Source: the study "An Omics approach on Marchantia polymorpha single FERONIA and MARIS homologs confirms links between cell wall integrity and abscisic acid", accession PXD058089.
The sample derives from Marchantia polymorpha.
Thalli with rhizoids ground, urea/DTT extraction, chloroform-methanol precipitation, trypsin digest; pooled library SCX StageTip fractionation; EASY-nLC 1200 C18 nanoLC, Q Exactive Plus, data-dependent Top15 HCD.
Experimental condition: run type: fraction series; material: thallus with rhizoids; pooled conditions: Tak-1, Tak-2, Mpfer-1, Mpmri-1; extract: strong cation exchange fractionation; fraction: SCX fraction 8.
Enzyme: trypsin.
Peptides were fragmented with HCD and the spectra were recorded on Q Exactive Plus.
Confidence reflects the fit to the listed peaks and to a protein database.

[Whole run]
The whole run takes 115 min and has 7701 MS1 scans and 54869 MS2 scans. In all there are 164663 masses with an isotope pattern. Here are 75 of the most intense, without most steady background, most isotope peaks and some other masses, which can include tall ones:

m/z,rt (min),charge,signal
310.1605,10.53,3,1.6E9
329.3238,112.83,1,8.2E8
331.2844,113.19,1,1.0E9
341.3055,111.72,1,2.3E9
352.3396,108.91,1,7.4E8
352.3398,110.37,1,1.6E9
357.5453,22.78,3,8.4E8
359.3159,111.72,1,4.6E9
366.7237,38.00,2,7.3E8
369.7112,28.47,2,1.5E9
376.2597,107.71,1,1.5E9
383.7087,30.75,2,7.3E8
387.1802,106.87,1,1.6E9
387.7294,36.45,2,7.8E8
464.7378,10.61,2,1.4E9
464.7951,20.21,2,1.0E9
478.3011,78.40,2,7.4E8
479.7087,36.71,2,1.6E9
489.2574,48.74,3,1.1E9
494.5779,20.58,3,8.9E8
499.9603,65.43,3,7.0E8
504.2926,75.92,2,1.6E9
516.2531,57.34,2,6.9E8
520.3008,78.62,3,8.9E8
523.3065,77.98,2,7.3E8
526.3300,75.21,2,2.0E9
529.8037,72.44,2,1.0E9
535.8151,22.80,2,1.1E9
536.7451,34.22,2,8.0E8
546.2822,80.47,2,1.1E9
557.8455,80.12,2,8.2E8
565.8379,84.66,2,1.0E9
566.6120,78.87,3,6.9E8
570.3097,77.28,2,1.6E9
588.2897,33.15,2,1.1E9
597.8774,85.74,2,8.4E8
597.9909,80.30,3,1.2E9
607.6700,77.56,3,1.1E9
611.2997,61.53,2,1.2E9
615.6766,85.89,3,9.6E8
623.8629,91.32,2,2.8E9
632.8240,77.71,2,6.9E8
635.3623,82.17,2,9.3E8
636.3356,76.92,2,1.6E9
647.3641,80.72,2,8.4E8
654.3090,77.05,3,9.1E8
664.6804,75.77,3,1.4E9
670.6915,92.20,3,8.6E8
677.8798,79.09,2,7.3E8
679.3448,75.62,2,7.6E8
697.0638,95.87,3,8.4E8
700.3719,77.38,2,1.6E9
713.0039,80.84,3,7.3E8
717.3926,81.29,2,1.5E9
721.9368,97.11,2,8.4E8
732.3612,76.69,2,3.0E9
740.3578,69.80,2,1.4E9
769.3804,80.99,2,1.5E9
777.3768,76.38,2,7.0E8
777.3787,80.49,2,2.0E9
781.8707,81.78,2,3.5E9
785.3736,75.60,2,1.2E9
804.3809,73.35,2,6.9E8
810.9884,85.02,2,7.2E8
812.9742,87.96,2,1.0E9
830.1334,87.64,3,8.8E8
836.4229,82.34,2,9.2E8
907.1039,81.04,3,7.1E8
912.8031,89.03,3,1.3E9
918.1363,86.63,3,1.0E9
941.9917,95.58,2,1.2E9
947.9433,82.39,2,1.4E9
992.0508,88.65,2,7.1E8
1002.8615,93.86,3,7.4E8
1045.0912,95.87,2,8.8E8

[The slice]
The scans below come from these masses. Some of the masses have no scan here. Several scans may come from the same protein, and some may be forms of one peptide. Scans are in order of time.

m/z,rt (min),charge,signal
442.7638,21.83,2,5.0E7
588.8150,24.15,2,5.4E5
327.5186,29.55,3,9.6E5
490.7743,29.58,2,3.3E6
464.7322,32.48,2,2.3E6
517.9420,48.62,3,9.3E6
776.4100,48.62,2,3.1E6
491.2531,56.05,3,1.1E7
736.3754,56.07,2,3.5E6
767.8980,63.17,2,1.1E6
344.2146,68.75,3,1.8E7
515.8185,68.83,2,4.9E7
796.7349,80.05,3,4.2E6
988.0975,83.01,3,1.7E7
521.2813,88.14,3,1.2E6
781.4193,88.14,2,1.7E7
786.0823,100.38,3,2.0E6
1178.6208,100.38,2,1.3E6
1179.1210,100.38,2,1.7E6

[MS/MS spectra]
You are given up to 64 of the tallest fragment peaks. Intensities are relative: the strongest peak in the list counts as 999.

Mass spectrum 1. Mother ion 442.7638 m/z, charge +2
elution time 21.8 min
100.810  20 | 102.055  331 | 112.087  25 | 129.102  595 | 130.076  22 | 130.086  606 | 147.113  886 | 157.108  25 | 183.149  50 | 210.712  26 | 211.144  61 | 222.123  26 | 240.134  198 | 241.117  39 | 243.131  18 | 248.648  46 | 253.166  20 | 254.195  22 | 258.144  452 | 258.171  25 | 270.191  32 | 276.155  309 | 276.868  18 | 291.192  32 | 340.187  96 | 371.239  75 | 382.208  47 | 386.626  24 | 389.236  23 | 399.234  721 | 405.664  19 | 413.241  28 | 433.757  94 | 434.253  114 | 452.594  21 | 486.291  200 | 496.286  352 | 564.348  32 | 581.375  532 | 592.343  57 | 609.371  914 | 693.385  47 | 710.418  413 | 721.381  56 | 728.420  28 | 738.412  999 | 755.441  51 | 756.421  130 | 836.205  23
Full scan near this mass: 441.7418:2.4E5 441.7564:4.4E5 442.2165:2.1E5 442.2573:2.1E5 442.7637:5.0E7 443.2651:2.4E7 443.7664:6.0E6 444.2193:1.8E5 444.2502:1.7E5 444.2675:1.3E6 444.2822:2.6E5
Peak annotations:
147.113 y1 +K
276.155 y2 +E
389.236 y3 +L
486.291 y4 +P
728.420 y6 +LE
270.191 b2 +RL
399.234 b3 +E
496.286 b4 +P
248.648 b4++
609.371 b5 +L
738.412 b6 +E
129.102 y1-H2O
130.086 y1-NH3
258.144 y2-H2O
253.166 b2-NH3
382.208 b3-NH3
240.134 b4-NH3++
592.343 b5-NH3
721.381 b6-NH3
371.239 a3
581.375 a5
710.418 a6
433.757 p-H2O++
434.253 p-NH3++
183.149 int(PL-CO)
211.144 int(PL)
340.187 int(LEP)
102.055 E immonium
112.087 R-NH3 immonium
Top hit: RLEPLEK 99%

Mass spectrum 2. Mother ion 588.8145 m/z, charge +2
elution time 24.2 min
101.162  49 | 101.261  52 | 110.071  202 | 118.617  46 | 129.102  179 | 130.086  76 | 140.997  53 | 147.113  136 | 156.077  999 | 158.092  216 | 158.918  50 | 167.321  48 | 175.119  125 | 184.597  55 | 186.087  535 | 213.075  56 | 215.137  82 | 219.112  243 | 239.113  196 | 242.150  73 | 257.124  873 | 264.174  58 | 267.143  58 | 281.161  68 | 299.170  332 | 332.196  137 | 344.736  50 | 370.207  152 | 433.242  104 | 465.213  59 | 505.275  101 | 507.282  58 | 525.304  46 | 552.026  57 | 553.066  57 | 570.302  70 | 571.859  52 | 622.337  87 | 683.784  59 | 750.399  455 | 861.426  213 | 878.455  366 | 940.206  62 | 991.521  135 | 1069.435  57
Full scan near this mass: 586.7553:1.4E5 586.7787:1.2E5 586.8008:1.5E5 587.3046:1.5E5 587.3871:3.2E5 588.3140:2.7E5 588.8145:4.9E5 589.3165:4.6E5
Peak annotations:
147.113 y1 +K
622.337 y6
750.399 y8 +GA
878.455 y9 +Q
186.087 b2 +NA
299.170 b3 +I
129.102 y1-H2O
130.086 y1-NH3
861.426 y9-NH3
281.161 b3-H2O
158.092 a2
257.124 int(QGA)
370.207 int(AIQG)
Top hit: NAIQGATTTATK 90%

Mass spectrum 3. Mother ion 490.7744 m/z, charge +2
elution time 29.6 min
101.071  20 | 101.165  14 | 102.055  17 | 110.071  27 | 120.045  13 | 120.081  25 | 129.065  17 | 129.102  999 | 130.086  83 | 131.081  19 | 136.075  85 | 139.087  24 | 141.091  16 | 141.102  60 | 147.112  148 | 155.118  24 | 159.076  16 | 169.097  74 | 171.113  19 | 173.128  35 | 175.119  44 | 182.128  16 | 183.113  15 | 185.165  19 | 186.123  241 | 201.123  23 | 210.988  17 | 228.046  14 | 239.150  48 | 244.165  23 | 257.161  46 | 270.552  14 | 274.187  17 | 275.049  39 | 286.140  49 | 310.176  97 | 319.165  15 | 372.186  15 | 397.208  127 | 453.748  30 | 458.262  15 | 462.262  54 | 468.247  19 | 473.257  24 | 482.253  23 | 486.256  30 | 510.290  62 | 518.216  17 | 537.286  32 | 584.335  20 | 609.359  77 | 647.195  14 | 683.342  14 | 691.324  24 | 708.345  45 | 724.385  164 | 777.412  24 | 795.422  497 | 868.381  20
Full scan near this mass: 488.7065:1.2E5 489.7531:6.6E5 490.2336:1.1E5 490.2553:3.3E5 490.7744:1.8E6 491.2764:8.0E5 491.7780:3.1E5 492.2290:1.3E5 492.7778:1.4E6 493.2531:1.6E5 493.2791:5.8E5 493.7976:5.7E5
Peak annotations:
147.112 y1 +K
310.176 y2 +Y
397.208 y3 +S
510.290 y4 +L
609.359 y5 +V
724.385 y6 +D
795.422 y7 +A
462.262 y8++ +K
186.123 b2 +GK
257.161 b3 +A
372.186 b4 +D
584.335 b6 +VL
129.102 y1-H2O
130.086 y1-NH3
777.412 y7-H2O
453.748 y8-NH3++
169.097 b2-NH3
239.150 b3-H2O
173.128 int(LS-CO)
183.113 int(LS-H2O)
201.123 int(LS)
286.140 int(ADV)
136.075 Y immonium
Top hit: GKADVLSYK 99%

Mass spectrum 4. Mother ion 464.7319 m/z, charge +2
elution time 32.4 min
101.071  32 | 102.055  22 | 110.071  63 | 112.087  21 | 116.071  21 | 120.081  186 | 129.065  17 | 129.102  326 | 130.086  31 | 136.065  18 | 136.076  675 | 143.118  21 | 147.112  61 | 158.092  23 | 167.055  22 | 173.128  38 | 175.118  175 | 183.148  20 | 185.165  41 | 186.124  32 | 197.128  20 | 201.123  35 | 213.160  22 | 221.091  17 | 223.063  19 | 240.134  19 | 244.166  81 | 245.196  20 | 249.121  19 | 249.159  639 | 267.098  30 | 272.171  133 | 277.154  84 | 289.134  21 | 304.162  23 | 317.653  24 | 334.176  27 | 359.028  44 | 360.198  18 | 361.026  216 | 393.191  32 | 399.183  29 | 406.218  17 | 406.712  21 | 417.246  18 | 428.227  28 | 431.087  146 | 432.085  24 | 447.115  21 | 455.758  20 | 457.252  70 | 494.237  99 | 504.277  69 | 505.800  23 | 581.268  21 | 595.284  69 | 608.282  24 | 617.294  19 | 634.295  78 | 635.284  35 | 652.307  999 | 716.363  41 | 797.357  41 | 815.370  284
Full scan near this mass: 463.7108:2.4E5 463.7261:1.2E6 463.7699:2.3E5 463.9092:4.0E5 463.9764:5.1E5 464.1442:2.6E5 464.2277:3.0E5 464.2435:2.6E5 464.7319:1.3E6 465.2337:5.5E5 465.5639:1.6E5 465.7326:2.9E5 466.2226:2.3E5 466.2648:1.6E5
Peak annotations:
175.118 y1 +R
393.191 y3 +SM
494.237 y4 +T
595.284 y5 +T
652.307 y6 +G
815.370 y7 +Y
277.154 b2 +LY
334.176 b3 +G
158.092 y1-NH3
289.134 y2-NH3
634.295 y6-H2O
635.284 y6-NH3
317.653 y6-H2O++
797.357 y7-H2O
399.183 y7-H2O++
249.159 a2
221.091 int(YG)
112.087 R-NH3 immonium
136.076 Y immonium
Top hit: LYGTTSMR 99%

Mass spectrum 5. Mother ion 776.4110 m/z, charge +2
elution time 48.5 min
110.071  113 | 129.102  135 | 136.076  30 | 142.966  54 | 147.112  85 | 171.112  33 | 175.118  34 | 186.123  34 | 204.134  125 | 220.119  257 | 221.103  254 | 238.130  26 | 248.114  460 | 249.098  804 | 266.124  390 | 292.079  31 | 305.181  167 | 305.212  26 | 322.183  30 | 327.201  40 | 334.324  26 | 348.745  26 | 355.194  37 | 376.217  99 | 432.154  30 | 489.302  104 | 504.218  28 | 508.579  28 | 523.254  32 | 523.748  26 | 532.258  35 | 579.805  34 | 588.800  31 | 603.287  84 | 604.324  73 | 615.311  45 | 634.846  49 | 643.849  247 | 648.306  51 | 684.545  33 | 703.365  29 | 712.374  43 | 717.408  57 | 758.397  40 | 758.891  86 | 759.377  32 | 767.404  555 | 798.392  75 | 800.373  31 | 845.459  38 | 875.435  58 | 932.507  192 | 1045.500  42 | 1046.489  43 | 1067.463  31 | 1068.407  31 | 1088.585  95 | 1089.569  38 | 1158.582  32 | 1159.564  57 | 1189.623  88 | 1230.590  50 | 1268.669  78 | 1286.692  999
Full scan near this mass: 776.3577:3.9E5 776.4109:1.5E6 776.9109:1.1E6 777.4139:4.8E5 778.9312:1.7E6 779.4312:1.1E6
Peak annotations:
147.112 y1 +K
204.134 y2 +G
305.181 y3 +T
376.217 y4 +A
489.302 y5 +L
604.324 y6 +D
717.408 y7 +L
845.459 y8 +Q
932.507 y9 +S
1088.585 y11 +GV
1189.623 y12 +T
1286.692 y13 +P
643.849 y13++
712.374 y14++ +H
266.124 b2 +QH
532.258 b10++
588.800 b11++ +L
703.365 b14++ +ATG
129.102 y1-H2O
186.123 y2-H2O
1268.669 y13-H2O
634.846 y13-H2O++
248.114 b2-H2O
249.098 b2-NH3
504.218 b5-NH3
603.287 b6-NH3
1045.500 b10-H2O
1046.489 b10-NH3
523.254 b10-H2O++
523.748 b10-NH3++
1158.582 b11-H2O
1159.564 b11-NH3
579.805 b11-H2O++
1230.590 b12-NH3
615.311 b12-H2O++
238.130 a2
767.404 p-H2O++
355.194 int(PTGV)
110.071 H immonium
Top hit: QHPTGVSQLDLATGK 99%

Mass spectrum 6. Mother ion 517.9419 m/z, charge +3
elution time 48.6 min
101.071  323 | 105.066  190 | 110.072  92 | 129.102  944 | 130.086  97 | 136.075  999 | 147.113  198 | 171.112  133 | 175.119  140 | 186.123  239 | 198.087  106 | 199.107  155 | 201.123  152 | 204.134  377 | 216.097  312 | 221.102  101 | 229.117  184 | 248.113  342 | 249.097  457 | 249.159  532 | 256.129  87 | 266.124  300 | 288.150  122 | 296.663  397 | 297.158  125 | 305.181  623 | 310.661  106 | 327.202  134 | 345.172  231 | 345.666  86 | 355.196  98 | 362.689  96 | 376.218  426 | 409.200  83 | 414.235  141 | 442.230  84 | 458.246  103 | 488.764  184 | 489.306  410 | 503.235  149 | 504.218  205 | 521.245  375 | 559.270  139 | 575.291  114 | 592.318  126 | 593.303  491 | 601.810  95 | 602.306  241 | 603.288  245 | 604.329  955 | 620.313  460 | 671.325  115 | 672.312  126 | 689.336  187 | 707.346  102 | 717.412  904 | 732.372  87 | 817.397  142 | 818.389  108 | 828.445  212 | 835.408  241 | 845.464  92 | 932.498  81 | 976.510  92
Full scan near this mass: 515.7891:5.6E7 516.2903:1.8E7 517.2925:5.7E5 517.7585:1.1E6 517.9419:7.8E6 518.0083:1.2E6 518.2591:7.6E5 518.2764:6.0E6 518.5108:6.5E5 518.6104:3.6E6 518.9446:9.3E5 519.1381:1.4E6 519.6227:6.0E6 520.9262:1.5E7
Same neutral mass as scan 5, in a different charge state and at about the same time. The peaks in common include that scan's y2, y3, y4, y5, y6, y7, y8 and y9.
Peak annotations:
147.113 y1 +K
204.134 y2 +G
305.181 y3 +T
376.218 y4 +A
489.306 y5 +L
604.329 y6 +D
717.412 y7 +L
845.464 y8 +Q
932.498 y9 +S
266.124 b2 +QH
521.245 b5 +PTG
620.313 b6 +V
310.661 b6++
707.346 b7 +S
835.408 b8 +Q
129.102 y1-H2O
130.086 y1-NH3
186.123 y2-H2O
828.445 y8-NH3
414.235 y8-H2O++
458.246 y9-NH3++
248.113 b2-H2O
249.097 b2-NH3
503.235 b5-H2O
504.218 b5-NH3
602.306 b6-H2O
603.288 b6-NH3
689.336 b7-H2O
345.666 b7-NH3++
817.397 b8-H2O
409.200 b8-H2O++
101.071 a1
592.318 a6
171.112 int(PT-CO)
198.087 int(SQ-H2O)
199.107 int(PT)
201.123 int(LD-CO)
216.097 int(SQ)
229.117 int(LD)
256.129 int(PTG)
355.196 int(PTGV)
442.230 int(PTGVS)
110.072 H immonium
Top hit: QHPTGVSQLDLATGK 99%

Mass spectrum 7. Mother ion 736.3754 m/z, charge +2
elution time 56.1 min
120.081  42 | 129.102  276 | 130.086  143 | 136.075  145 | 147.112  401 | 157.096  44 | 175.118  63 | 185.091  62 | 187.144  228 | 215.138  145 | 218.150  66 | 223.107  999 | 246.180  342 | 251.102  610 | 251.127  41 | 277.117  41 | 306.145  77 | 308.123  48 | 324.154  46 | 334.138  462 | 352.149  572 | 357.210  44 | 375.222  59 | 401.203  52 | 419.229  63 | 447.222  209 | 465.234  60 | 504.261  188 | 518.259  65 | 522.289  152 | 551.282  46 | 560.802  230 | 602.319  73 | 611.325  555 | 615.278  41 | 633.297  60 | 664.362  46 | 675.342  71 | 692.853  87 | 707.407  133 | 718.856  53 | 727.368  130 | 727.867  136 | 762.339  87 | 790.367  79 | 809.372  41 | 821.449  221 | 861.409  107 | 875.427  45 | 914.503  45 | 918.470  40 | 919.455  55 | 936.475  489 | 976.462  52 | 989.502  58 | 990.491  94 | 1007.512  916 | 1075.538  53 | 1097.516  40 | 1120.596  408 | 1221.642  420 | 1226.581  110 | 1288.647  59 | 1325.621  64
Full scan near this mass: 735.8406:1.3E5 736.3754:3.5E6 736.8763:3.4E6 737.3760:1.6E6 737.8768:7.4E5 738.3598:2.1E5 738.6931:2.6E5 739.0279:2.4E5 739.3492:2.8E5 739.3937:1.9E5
Peak annotations:
147.112 y1 +K
246.180 y2 +V
375.222 y3 +E
522.289 y4 +F
707.407 y6 +GK
821.449 y7 +N
936.475 y8 +D
1007.512 y9 +A
504.261 y9++
1120.596 y10 +L
560.802 y10++
1221.642 y11 +T
611.325 y11++
692.853 y12++ +Y
251.102 b2 +SY
352.149 b3 +T
465.234 b4 +L
1097.516 b10
1325.621 b12 +EV
129.102 y1-H2O
130.086 y1-NH3
357.210 y3-H2O
918.470 y8-H2O
919.455 y8-NH3
989.502 y9-H2O
990.491 y9-NH3
602.319 y11-H2O++
334.138 b3-H2O
447.222 b4-H2O
518.259 b5-H2O
223.107 a2
324.154 a3
727.368 p-H2O++
187.144 int(TL-CO)
215.138 int(TL)
277.117 int(FE)
401.203 int(TLAD)
120.081 F immonium
136.075 Y immonium
727.867 p-H2O++ isotope
Top hit: SYTLADNGKFEVK 99%
Looks chimeric with: SPASDTHIIFGEAK/2 at m/z 736.87, with b2 185.091, y2 218.150, y5 551.282, y6 664.362, b8 809.372, y8 914.503, y12 1288.647

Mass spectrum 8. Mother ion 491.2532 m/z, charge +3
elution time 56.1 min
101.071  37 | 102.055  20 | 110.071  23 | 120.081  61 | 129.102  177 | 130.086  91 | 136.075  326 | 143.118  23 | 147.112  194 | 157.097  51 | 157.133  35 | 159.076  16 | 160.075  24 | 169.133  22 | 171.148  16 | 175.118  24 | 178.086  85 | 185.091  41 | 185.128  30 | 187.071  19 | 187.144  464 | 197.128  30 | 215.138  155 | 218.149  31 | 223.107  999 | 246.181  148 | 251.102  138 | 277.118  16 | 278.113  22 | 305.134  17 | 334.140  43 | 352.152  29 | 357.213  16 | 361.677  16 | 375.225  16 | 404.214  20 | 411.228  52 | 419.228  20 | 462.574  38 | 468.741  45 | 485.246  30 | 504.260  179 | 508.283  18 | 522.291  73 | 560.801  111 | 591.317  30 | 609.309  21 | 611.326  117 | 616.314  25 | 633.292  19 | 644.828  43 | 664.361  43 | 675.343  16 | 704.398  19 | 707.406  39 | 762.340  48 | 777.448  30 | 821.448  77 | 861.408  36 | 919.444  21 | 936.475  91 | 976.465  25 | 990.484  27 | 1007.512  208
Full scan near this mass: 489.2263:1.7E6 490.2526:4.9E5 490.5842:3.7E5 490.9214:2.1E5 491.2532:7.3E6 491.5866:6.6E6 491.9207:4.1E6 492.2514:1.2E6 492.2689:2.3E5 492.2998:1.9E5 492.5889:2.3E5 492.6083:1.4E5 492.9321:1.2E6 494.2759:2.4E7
The same neutral mass as scan 7, at another charge and at about the same time. Shared peaks include scan 7's y4, y6, y7, y8, y9, y9++, y10++ and y11++.
Peak annotations:
147.112 y1 +K
246.181 y2 +V
375.225 y3 +E
522.291 y4 +F
707.406 y6 +GK
821.448 y7 +N
411.228 y7++
936.475 y8 +D
468.741 y8++
1007.512 y9 +A
504.260 y9++
560.801 y10++ +L
611.326 y11++ +T
251.102 b2 +SY
352.152 b3 +T
129.102 y1-H2O
130.086 y1-NH3
357.213 y3-H2O
919.444 y8-NH3
990.484 y9-NH3
334.140 b3-H2O
633.292 b6-H2O
223.107 a2
485.246 p-H2O+++
157.133 int(LA-CO)
159.076 int(AD-CO)
185.128 int(LA)
187.071 int(AD)
187.144 int(TL-CO)
197.128 int(TL-H2O)
215.138 int(TL)
277.118 int(FE)
102.055 E immonium
120.081 F immonium
136.075 Y immonium
Top hit: SYTLADNGKFEVK 99%

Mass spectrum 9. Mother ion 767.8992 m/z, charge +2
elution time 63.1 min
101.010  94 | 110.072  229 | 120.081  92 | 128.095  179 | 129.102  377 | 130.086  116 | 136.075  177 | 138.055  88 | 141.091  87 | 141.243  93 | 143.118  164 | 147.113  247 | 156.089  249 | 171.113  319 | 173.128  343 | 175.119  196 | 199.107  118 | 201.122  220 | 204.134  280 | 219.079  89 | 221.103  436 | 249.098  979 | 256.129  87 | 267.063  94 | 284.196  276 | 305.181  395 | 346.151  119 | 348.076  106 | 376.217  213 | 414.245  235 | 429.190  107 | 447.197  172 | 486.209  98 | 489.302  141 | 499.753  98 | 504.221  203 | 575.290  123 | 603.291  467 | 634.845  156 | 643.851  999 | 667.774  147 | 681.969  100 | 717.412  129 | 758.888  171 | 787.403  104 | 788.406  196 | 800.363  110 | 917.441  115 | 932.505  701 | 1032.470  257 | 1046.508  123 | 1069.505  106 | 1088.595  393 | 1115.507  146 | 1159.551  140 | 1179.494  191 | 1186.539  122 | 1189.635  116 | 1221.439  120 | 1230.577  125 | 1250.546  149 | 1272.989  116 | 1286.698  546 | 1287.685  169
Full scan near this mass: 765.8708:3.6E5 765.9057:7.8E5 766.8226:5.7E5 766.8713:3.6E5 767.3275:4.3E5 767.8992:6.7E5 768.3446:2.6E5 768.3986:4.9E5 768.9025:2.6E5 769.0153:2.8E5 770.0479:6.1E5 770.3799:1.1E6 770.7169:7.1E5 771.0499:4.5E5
Relative to scan 6, this peptide measures about 17.02 Da lighter. Shared peaks include that scan's y1, y2, y3, y4, y5, y7 and y9. Moved by the same mass: that scan's b2 to 249.098, b5 to 504.221, b6 to 603.291.
Peak annotations:
147.113 y1 +K
204.134 y2 +G
305.181 y3 +T
376.217 y4 +A
489.302 y5 +L
717.412 y7 +LD
932.505 y9 +SQ
1088.595 y11 +GV
1189.635 y12 +T
1286.698 y13 +P
643.851 y13++
249.098 b2 +[-17.0265]-QH
346.151 b3 +P
447.197 b4 +T
504.221 b5 +G
603.291 b6 +V
129.102 y1-H2O
130.086 y1-NH3
634.845 y13-H2O++
429.190 b4-H2O
486.209 b5-H2O
800.363 b8-H2O
221.103 a2
575.290 a6
758.888 p-H2O++
171.113 int(PT-CO)
199.107 int(PT)
256.129 int(PTG)
110.072 H immonium
Top hit: [-17.0265]-QHPTGVSQLDLATGK 99%

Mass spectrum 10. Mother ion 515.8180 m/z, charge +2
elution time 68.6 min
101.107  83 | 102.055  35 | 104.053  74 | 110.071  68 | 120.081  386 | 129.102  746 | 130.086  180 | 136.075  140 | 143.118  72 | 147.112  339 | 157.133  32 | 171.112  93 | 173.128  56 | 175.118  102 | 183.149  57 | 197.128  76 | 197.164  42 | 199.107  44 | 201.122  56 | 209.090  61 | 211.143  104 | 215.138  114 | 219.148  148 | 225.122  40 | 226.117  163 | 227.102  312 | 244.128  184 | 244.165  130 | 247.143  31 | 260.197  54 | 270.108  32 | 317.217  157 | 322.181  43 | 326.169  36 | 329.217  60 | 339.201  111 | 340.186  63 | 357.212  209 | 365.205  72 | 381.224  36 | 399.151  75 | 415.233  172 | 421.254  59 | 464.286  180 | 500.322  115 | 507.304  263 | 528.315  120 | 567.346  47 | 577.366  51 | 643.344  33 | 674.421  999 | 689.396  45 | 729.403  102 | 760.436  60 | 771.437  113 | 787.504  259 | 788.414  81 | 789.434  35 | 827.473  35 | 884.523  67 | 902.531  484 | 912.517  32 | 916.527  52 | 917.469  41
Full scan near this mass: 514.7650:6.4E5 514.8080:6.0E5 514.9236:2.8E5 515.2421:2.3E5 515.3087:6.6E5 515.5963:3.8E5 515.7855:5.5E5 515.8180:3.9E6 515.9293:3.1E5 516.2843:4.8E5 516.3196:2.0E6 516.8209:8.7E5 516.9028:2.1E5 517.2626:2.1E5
Peak annotations:
147.112 y1 +K
260.197 y2 +I
317.217 y3 +G
464.286 y4 +F
577.366 y5 +L
674.421 y6 +P
787.504 y7 +I
902.531 y8 +D
244.128 b2 +KD
357.212 b3 +I
567.346 b5 +PL
771.437 b7 +FG
884.523 b8 +I
129.102 y1-H2O
130.086 y1-NH3
226.117 b2-H2O
227.102 b2-NH3
339.201 b3-H2O
340.186 b3-NH3
101.107 a1
329.217 a3
507.304 p-NH3++
143.118 int(GI-CO)
171.112 int(GI)
183.149 int(IP-CO)
211.143 int(IP)
326.169 int(DIP)
415.233 int(PLFG)
528.315 int(PLFGI)
120.081 F immonium
Top hit: KDIPLFGIK 99%

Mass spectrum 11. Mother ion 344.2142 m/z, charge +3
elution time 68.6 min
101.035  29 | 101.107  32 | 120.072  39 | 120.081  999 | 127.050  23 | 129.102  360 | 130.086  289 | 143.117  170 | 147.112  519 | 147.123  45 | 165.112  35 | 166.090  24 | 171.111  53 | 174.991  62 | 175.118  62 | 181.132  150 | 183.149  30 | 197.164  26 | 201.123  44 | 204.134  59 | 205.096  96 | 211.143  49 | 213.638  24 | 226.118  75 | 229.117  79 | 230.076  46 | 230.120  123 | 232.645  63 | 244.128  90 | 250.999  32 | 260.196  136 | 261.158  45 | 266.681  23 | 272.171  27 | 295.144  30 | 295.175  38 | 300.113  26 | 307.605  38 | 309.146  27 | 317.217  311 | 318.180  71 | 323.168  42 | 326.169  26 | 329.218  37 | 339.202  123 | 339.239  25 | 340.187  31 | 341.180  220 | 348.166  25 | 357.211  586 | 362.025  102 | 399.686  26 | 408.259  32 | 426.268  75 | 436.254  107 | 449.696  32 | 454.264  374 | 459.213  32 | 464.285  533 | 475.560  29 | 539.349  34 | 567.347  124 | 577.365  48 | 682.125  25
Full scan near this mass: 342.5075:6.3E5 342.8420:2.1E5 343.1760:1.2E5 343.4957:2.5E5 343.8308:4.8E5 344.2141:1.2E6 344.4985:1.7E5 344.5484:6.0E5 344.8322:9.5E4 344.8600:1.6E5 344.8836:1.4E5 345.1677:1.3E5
The same neutral mass as scan 10, at another charge and at about the same time. Shared peaks include that scan's b2, b3, b5, y1, y2, y3, y4 and y5.
Peak annotations:
147.112 y1 +K
260.196 y2 +I
317.217 y3 +G
464.285 y4 +F
232.645 y4++
577.365 y5 +L
244.128 b2 +KD
357.211 b3 +I
454.264 b4 +P
567.347 b5 +L
129.102 y1-H2O
130.086 y1-NH3
226.118 b2-H2O
339.202 b3-H2O
340.187 b3-NH3
436.254 b4-H2O
101.107 a1
329.218 a3
426.268 a4
539.349 a5
143.117 int(GI-CO)
171.111 int(GI)
183.149 int(IP-CO)
201.123 int(DI-CO)
205.096 int(FG)
211.143 int(IP)
229.117 int(DI)
261.158 int(LF)
318.180 int(LFG)
326.169 int(DIP)
120.081 F immonium
Top hit: KDIPLFGIK 99%

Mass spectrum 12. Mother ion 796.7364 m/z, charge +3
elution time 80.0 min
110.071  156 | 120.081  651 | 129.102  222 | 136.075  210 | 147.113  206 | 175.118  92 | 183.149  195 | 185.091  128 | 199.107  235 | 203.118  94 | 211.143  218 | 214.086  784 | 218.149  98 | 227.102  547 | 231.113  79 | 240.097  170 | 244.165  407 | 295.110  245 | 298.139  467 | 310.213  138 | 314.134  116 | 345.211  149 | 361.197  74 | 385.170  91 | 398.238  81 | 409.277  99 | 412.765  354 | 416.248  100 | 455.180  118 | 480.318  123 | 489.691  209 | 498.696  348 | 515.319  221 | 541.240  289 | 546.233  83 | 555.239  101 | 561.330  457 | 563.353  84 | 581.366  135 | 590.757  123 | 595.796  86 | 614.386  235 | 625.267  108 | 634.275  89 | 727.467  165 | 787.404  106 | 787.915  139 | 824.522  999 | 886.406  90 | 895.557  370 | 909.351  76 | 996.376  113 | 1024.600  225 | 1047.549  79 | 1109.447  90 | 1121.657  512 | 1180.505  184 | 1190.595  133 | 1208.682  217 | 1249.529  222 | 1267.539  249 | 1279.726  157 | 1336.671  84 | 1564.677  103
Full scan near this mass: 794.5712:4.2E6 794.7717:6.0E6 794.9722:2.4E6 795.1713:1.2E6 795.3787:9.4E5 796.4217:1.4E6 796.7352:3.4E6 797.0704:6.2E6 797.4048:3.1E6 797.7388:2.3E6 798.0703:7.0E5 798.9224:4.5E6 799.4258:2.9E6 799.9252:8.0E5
Peak annotations:
147.113 y1 +K
244.165 y2 +P
345.211 y3 +T
416.248 y4 +A
515.319 y5 +V
614.386 y6 +V
727.467 y7 +L
824.522 y8 +P
412.765 y8++
895.557 y9 +A
1024.600 y10 +E
1121.657 y11 +P
561.330 y11++
1208.682 y12 +S
1279.726 y13 +A
1047.549 y20++
295.110 b2 +FM[+15.9949]
909.351 b7
455.180 b7++
996.376 b8 +S
498.696 b8++
555.239 b9++ +I
1180.505 b10 +A
590.757 b10++
1267.539 b11 +S
634.275 b11++
1564.677 b14 +PEA
129.102 y1-H2O
398.238 y4-H2O
231.113 b2-CH4SO
489.691 b8-H2O++
546.233 b9-H2O++
1249.529 b11-H2O
625.267 b11-H2O++
183.149 int(PL-CO)
185.091 int(SP)
199.107 int(TP)
211.143 int(PL)
227.102 int(PE)
298.139 int(PEA)
310.213 int(PLV)
314.134 int(SPE)
385.170 int(ASPE)
409.277 int(PLVV)
480.318 int(PLVVA)
581.366 int(PLVVAT)
110.071 H immonium
120.081 F immonium
Top hit: FM[+15.9949]NDTFHSIASPEAPLVVATPK 99%

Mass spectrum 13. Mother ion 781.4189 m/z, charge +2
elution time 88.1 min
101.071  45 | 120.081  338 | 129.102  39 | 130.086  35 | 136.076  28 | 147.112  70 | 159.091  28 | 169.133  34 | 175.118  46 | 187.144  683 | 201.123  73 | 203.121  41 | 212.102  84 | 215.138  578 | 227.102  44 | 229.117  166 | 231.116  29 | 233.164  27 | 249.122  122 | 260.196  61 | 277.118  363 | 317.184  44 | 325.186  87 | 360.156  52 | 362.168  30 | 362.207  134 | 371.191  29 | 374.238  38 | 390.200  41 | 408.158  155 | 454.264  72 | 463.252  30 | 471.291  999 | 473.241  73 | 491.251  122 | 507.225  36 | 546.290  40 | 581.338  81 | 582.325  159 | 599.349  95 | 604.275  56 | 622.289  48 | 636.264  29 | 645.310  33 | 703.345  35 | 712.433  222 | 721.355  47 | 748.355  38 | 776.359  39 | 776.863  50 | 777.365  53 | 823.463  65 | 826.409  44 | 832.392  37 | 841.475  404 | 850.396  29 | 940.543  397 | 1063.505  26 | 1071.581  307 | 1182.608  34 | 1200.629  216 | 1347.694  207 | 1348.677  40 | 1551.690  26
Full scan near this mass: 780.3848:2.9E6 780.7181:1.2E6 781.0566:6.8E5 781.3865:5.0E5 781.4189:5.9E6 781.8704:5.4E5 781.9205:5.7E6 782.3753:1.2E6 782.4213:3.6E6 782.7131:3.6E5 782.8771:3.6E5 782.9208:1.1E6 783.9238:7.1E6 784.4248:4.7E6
Peak annotations:
147.112 y1 +K
260.196 y2 +L
374.238 y3 +N
471.291 y4 +P
599.349 y5 +Q
712.433 y6 +L
841.475 y7 +E
940.543 y8 +V
1071.581 y9 +M
1200.629 y10 +E
1347.694 y11 +F
215.138 b2 +TL
362.207 b3 +F
491.251 b4 +E
622.289 b5 +M
721.355 b6 +V
850.396 b7 +E
129.102 y1-H2O
130.086 y1-NH3
454.264 y4-NH3
582.325 y5-NH3
823.463 y7-H2O
1182.608 y10-H2O
473.241 b4-H2O
604.275 b5-H2O
703.345 b6-H2O
832.392 b7-H2O
187.144 a2
463.252 a4
201.123 int(VE-CO)
203.121 int(MV-CO)
212.102 int(PN)
229.117 int(VE)
231.116 int(MV)
249.122 int(FE-CO)
277.118 int(FE)
325.186 int(PNL)
360.156 int(EMV)
371.191 int(ELQ)
390.200 int(LFE)
408.158 int(FEM)
507.225 int(FEMV)
101.071 Q immonium
120.081 F immonium
Top hit: TLFEMVELQPNLK 99%

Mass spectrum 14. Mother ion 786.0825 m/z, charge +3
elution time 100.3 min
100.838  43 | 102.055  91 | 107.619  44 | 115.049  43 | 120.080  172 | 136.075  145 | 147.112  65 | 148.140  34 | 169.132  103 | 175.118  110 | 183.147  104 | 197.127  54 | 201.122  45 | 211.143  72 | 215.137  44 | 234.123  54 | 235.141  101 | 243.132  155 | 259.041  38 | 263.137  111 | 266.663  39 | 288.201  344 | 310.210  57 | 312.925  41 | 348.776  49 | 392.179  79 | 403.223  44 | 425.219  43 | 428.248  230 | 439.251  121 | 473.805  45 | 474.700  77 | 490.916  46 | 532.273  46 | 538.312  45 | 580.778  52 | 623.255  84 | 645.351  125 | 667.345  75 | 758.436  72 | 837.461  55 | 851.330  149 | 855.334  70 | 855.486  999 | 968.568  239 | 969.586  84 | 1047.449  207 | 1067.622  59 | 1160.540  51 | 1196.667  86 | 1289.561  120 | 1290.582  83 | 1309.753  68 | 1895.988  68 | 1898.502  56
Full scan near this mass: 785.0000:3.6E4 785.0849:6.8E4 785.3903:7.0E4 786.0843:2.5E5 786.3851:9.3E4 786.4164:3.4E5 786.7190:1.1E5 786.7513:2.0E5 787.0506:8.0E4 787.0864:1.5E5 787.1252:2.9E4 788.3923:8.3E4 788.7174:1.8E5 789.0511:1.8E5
Peak annotations:
175.118 y1 +R
288.201 y2 +I
403.223 y3 +D
532.273 y4 +E
645.351 y5 +I
758.436 y6 +L
855.486 y7 +P
428.248 y7++
968.568 y8 +L
1196.667 y10 +EV
1309.753 y11 +L
263.137 b2 +YV
392.179 b3 +E
851.330 b7
1047.449 b9 +PV
1160.540 b10 +L
235.141 a2
169.132 int(PV-CO)
183.147 int(LP-CO)
197.127 int(PV)
211.143 int(LP)
215.137 int(LE-CO)
243.132 int(LE)
310.210 int(PVL)
425.219 int(PMPV)
439.251 int(PVLE)
667.345 int(PMPVLE)
102.055 E immonium
136.075 Y immonium
Top hit: YVEAC[+57.0215]PMPVLEVLPLIEDIR 99%

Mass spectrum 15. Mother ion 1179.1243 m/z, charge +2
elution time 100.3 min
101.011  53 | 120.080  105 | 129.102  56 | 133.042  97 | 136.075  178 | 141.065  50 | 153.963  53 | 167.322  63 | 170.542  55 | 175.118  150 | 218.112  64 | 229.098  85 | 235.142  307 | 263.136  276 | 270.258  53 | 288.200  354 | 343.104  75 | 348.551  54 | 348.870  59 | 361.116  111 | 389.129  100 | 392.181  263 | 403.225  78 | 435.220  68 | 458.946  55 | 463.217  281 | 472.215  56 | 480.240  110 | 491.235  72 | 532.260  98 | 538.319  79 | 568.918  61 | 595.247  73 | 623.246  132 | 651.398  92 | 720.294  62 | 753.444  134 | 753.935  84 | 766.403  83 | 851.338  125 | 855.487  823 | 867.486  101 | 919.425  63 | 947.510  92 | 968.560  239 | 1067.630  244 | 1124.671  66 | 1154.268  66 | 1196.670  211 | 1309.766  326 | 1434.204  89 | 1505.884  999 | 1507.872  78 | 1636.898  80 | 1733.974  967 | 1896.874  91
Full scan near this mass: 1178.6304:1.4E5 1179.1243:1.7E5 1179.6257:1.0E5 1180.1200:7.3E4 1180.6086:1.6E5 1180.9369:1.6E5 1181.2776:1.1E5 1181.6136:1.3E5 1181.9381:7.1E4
Peak annotations:
175.118 y1 +R
288.200 y2 +I
403.225 y3 +D
532.260 y4 +E
855.487 y7 +PLI
968.560 y8 +L
1067.630 y9 +V
1196.670 y10 +E
1309.766 y11 +L
1505.884 y13 +PV
753.444 y13++
1636.898 y14 +M
1733.974 y15 +P
867.486 y15++
947.510 y16++ +C[+57.0215]
263.136 b2 +YV
392.181 b3 +E
463.217 b4 +A
623.246 b5 +C[+57.0215]
720.294 b6 +P
851.338 b7 +M
235.142 a2
435.220 a4
595.247 a5
229.098 int(PM)
343.104 int(EAC[+57.0215]-H2O)
361.116 int(EAC[+57.0215])
389.129 int(C[+57.0215]PM)
538.319 int(PVLEV)
651.398 int(PVLEVL)
133.042 C(cam) immonium
136.075 Y immonium
Top hit: YVEAC[+57.0215]PMPVLEVLPLIEDIR at M+1 99%

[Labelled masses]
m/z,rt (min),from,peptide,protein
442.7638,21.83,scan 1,RLEPLEK,Uncharacterized protein (A0A176W7W6)
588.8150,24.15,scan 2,NAIQGATTTATK,Uncharacterized protein (A0A176W7W6)
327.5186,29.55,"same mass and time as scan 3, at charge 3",GKADVLSYK,Uncharacterized protein (A0A176WQE4)
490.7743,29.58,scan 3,GKADVLSYK,Uncharacterized protein (A0A176WQE4)
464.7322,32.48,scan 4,LYGTTSMR,Uncharacterized protein (A0A176WQE4)
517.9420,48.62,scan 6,QHPTGVSQLDLATGK,Uncharacterized protein (A0A176WQE4)
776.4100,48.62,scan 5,QHPTGVSQLDLATGK,Uncharacterized protein (A0A176WQE4)
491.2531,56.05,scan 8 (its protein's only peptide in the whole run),SYTLADNGKFEVK,Lipid-binding serum glycoprotein N-terminal domain-containing protein (A0A176WK58) (rests on one peptide)
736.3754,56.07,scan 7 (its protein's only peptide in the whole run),SYTLADNGKFEVK,Lipid-binding serum glycoprotein N-terminal domain-containing protein (A0A176WK58) (rests on one peptide)
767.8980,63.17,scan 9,[-17.0265]-QHPTGVSQLDLATGK,Uncharacterized protein (A0A176WQE4)
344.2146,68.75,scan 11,KDIPLFGIK,Uncharacterized protein (A0A176W7W6)
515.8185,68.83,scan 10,KDIPLFGIK,Uncharacterized protein (A0A176W7W6)
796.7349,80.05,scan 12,FM[+15.9949]NDTFHSIASPEAPLVVATPK,Uncharacterized protein (A0A176WQE4)
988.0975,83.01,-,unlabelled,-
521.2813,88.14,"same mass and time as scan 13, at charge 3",TLFEMVELQPNLK,chlL
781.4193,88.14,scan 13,TLFEMVELQPNLK,chlL
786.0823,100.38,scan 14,YVEAC[+57.0215]PMPVLEVLPLIEDIR,chlL
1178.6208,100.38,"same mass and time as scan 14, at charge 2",YVEAC[+57.0215]PMPVLEVLPLIEDIR,chlL
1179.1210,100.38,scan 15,YVEAC[+57.0215]PMPVLEVLPLIEDIR at M+1,chlL

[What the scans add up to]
- Scans 1, 2, 10 and 11: 3 peptides of Uncharacterized protein (AXG93_1862s1280, A0A176W7W6). These scans cover residues 79-87, 89-95 and 124-135 of its 181 residues.
- Scans 3, 4, 5, 6, 9 and 12: 4 peptides of Uncharacterized protein (AXG93_3253s1090, A0A176WQE4). These scans cover residues 54-62, 328-342, 440-447 and 595-616 of its 623 residues.
- Scans 13, 14 and 15: 2 peptides of Light-independent protochlorophyllide reductase iron-sulfur ATP-binding protein (chlL, A0A2Z6DTA4). These scans cover residues 191-210 and 218-230 of its 289 residues.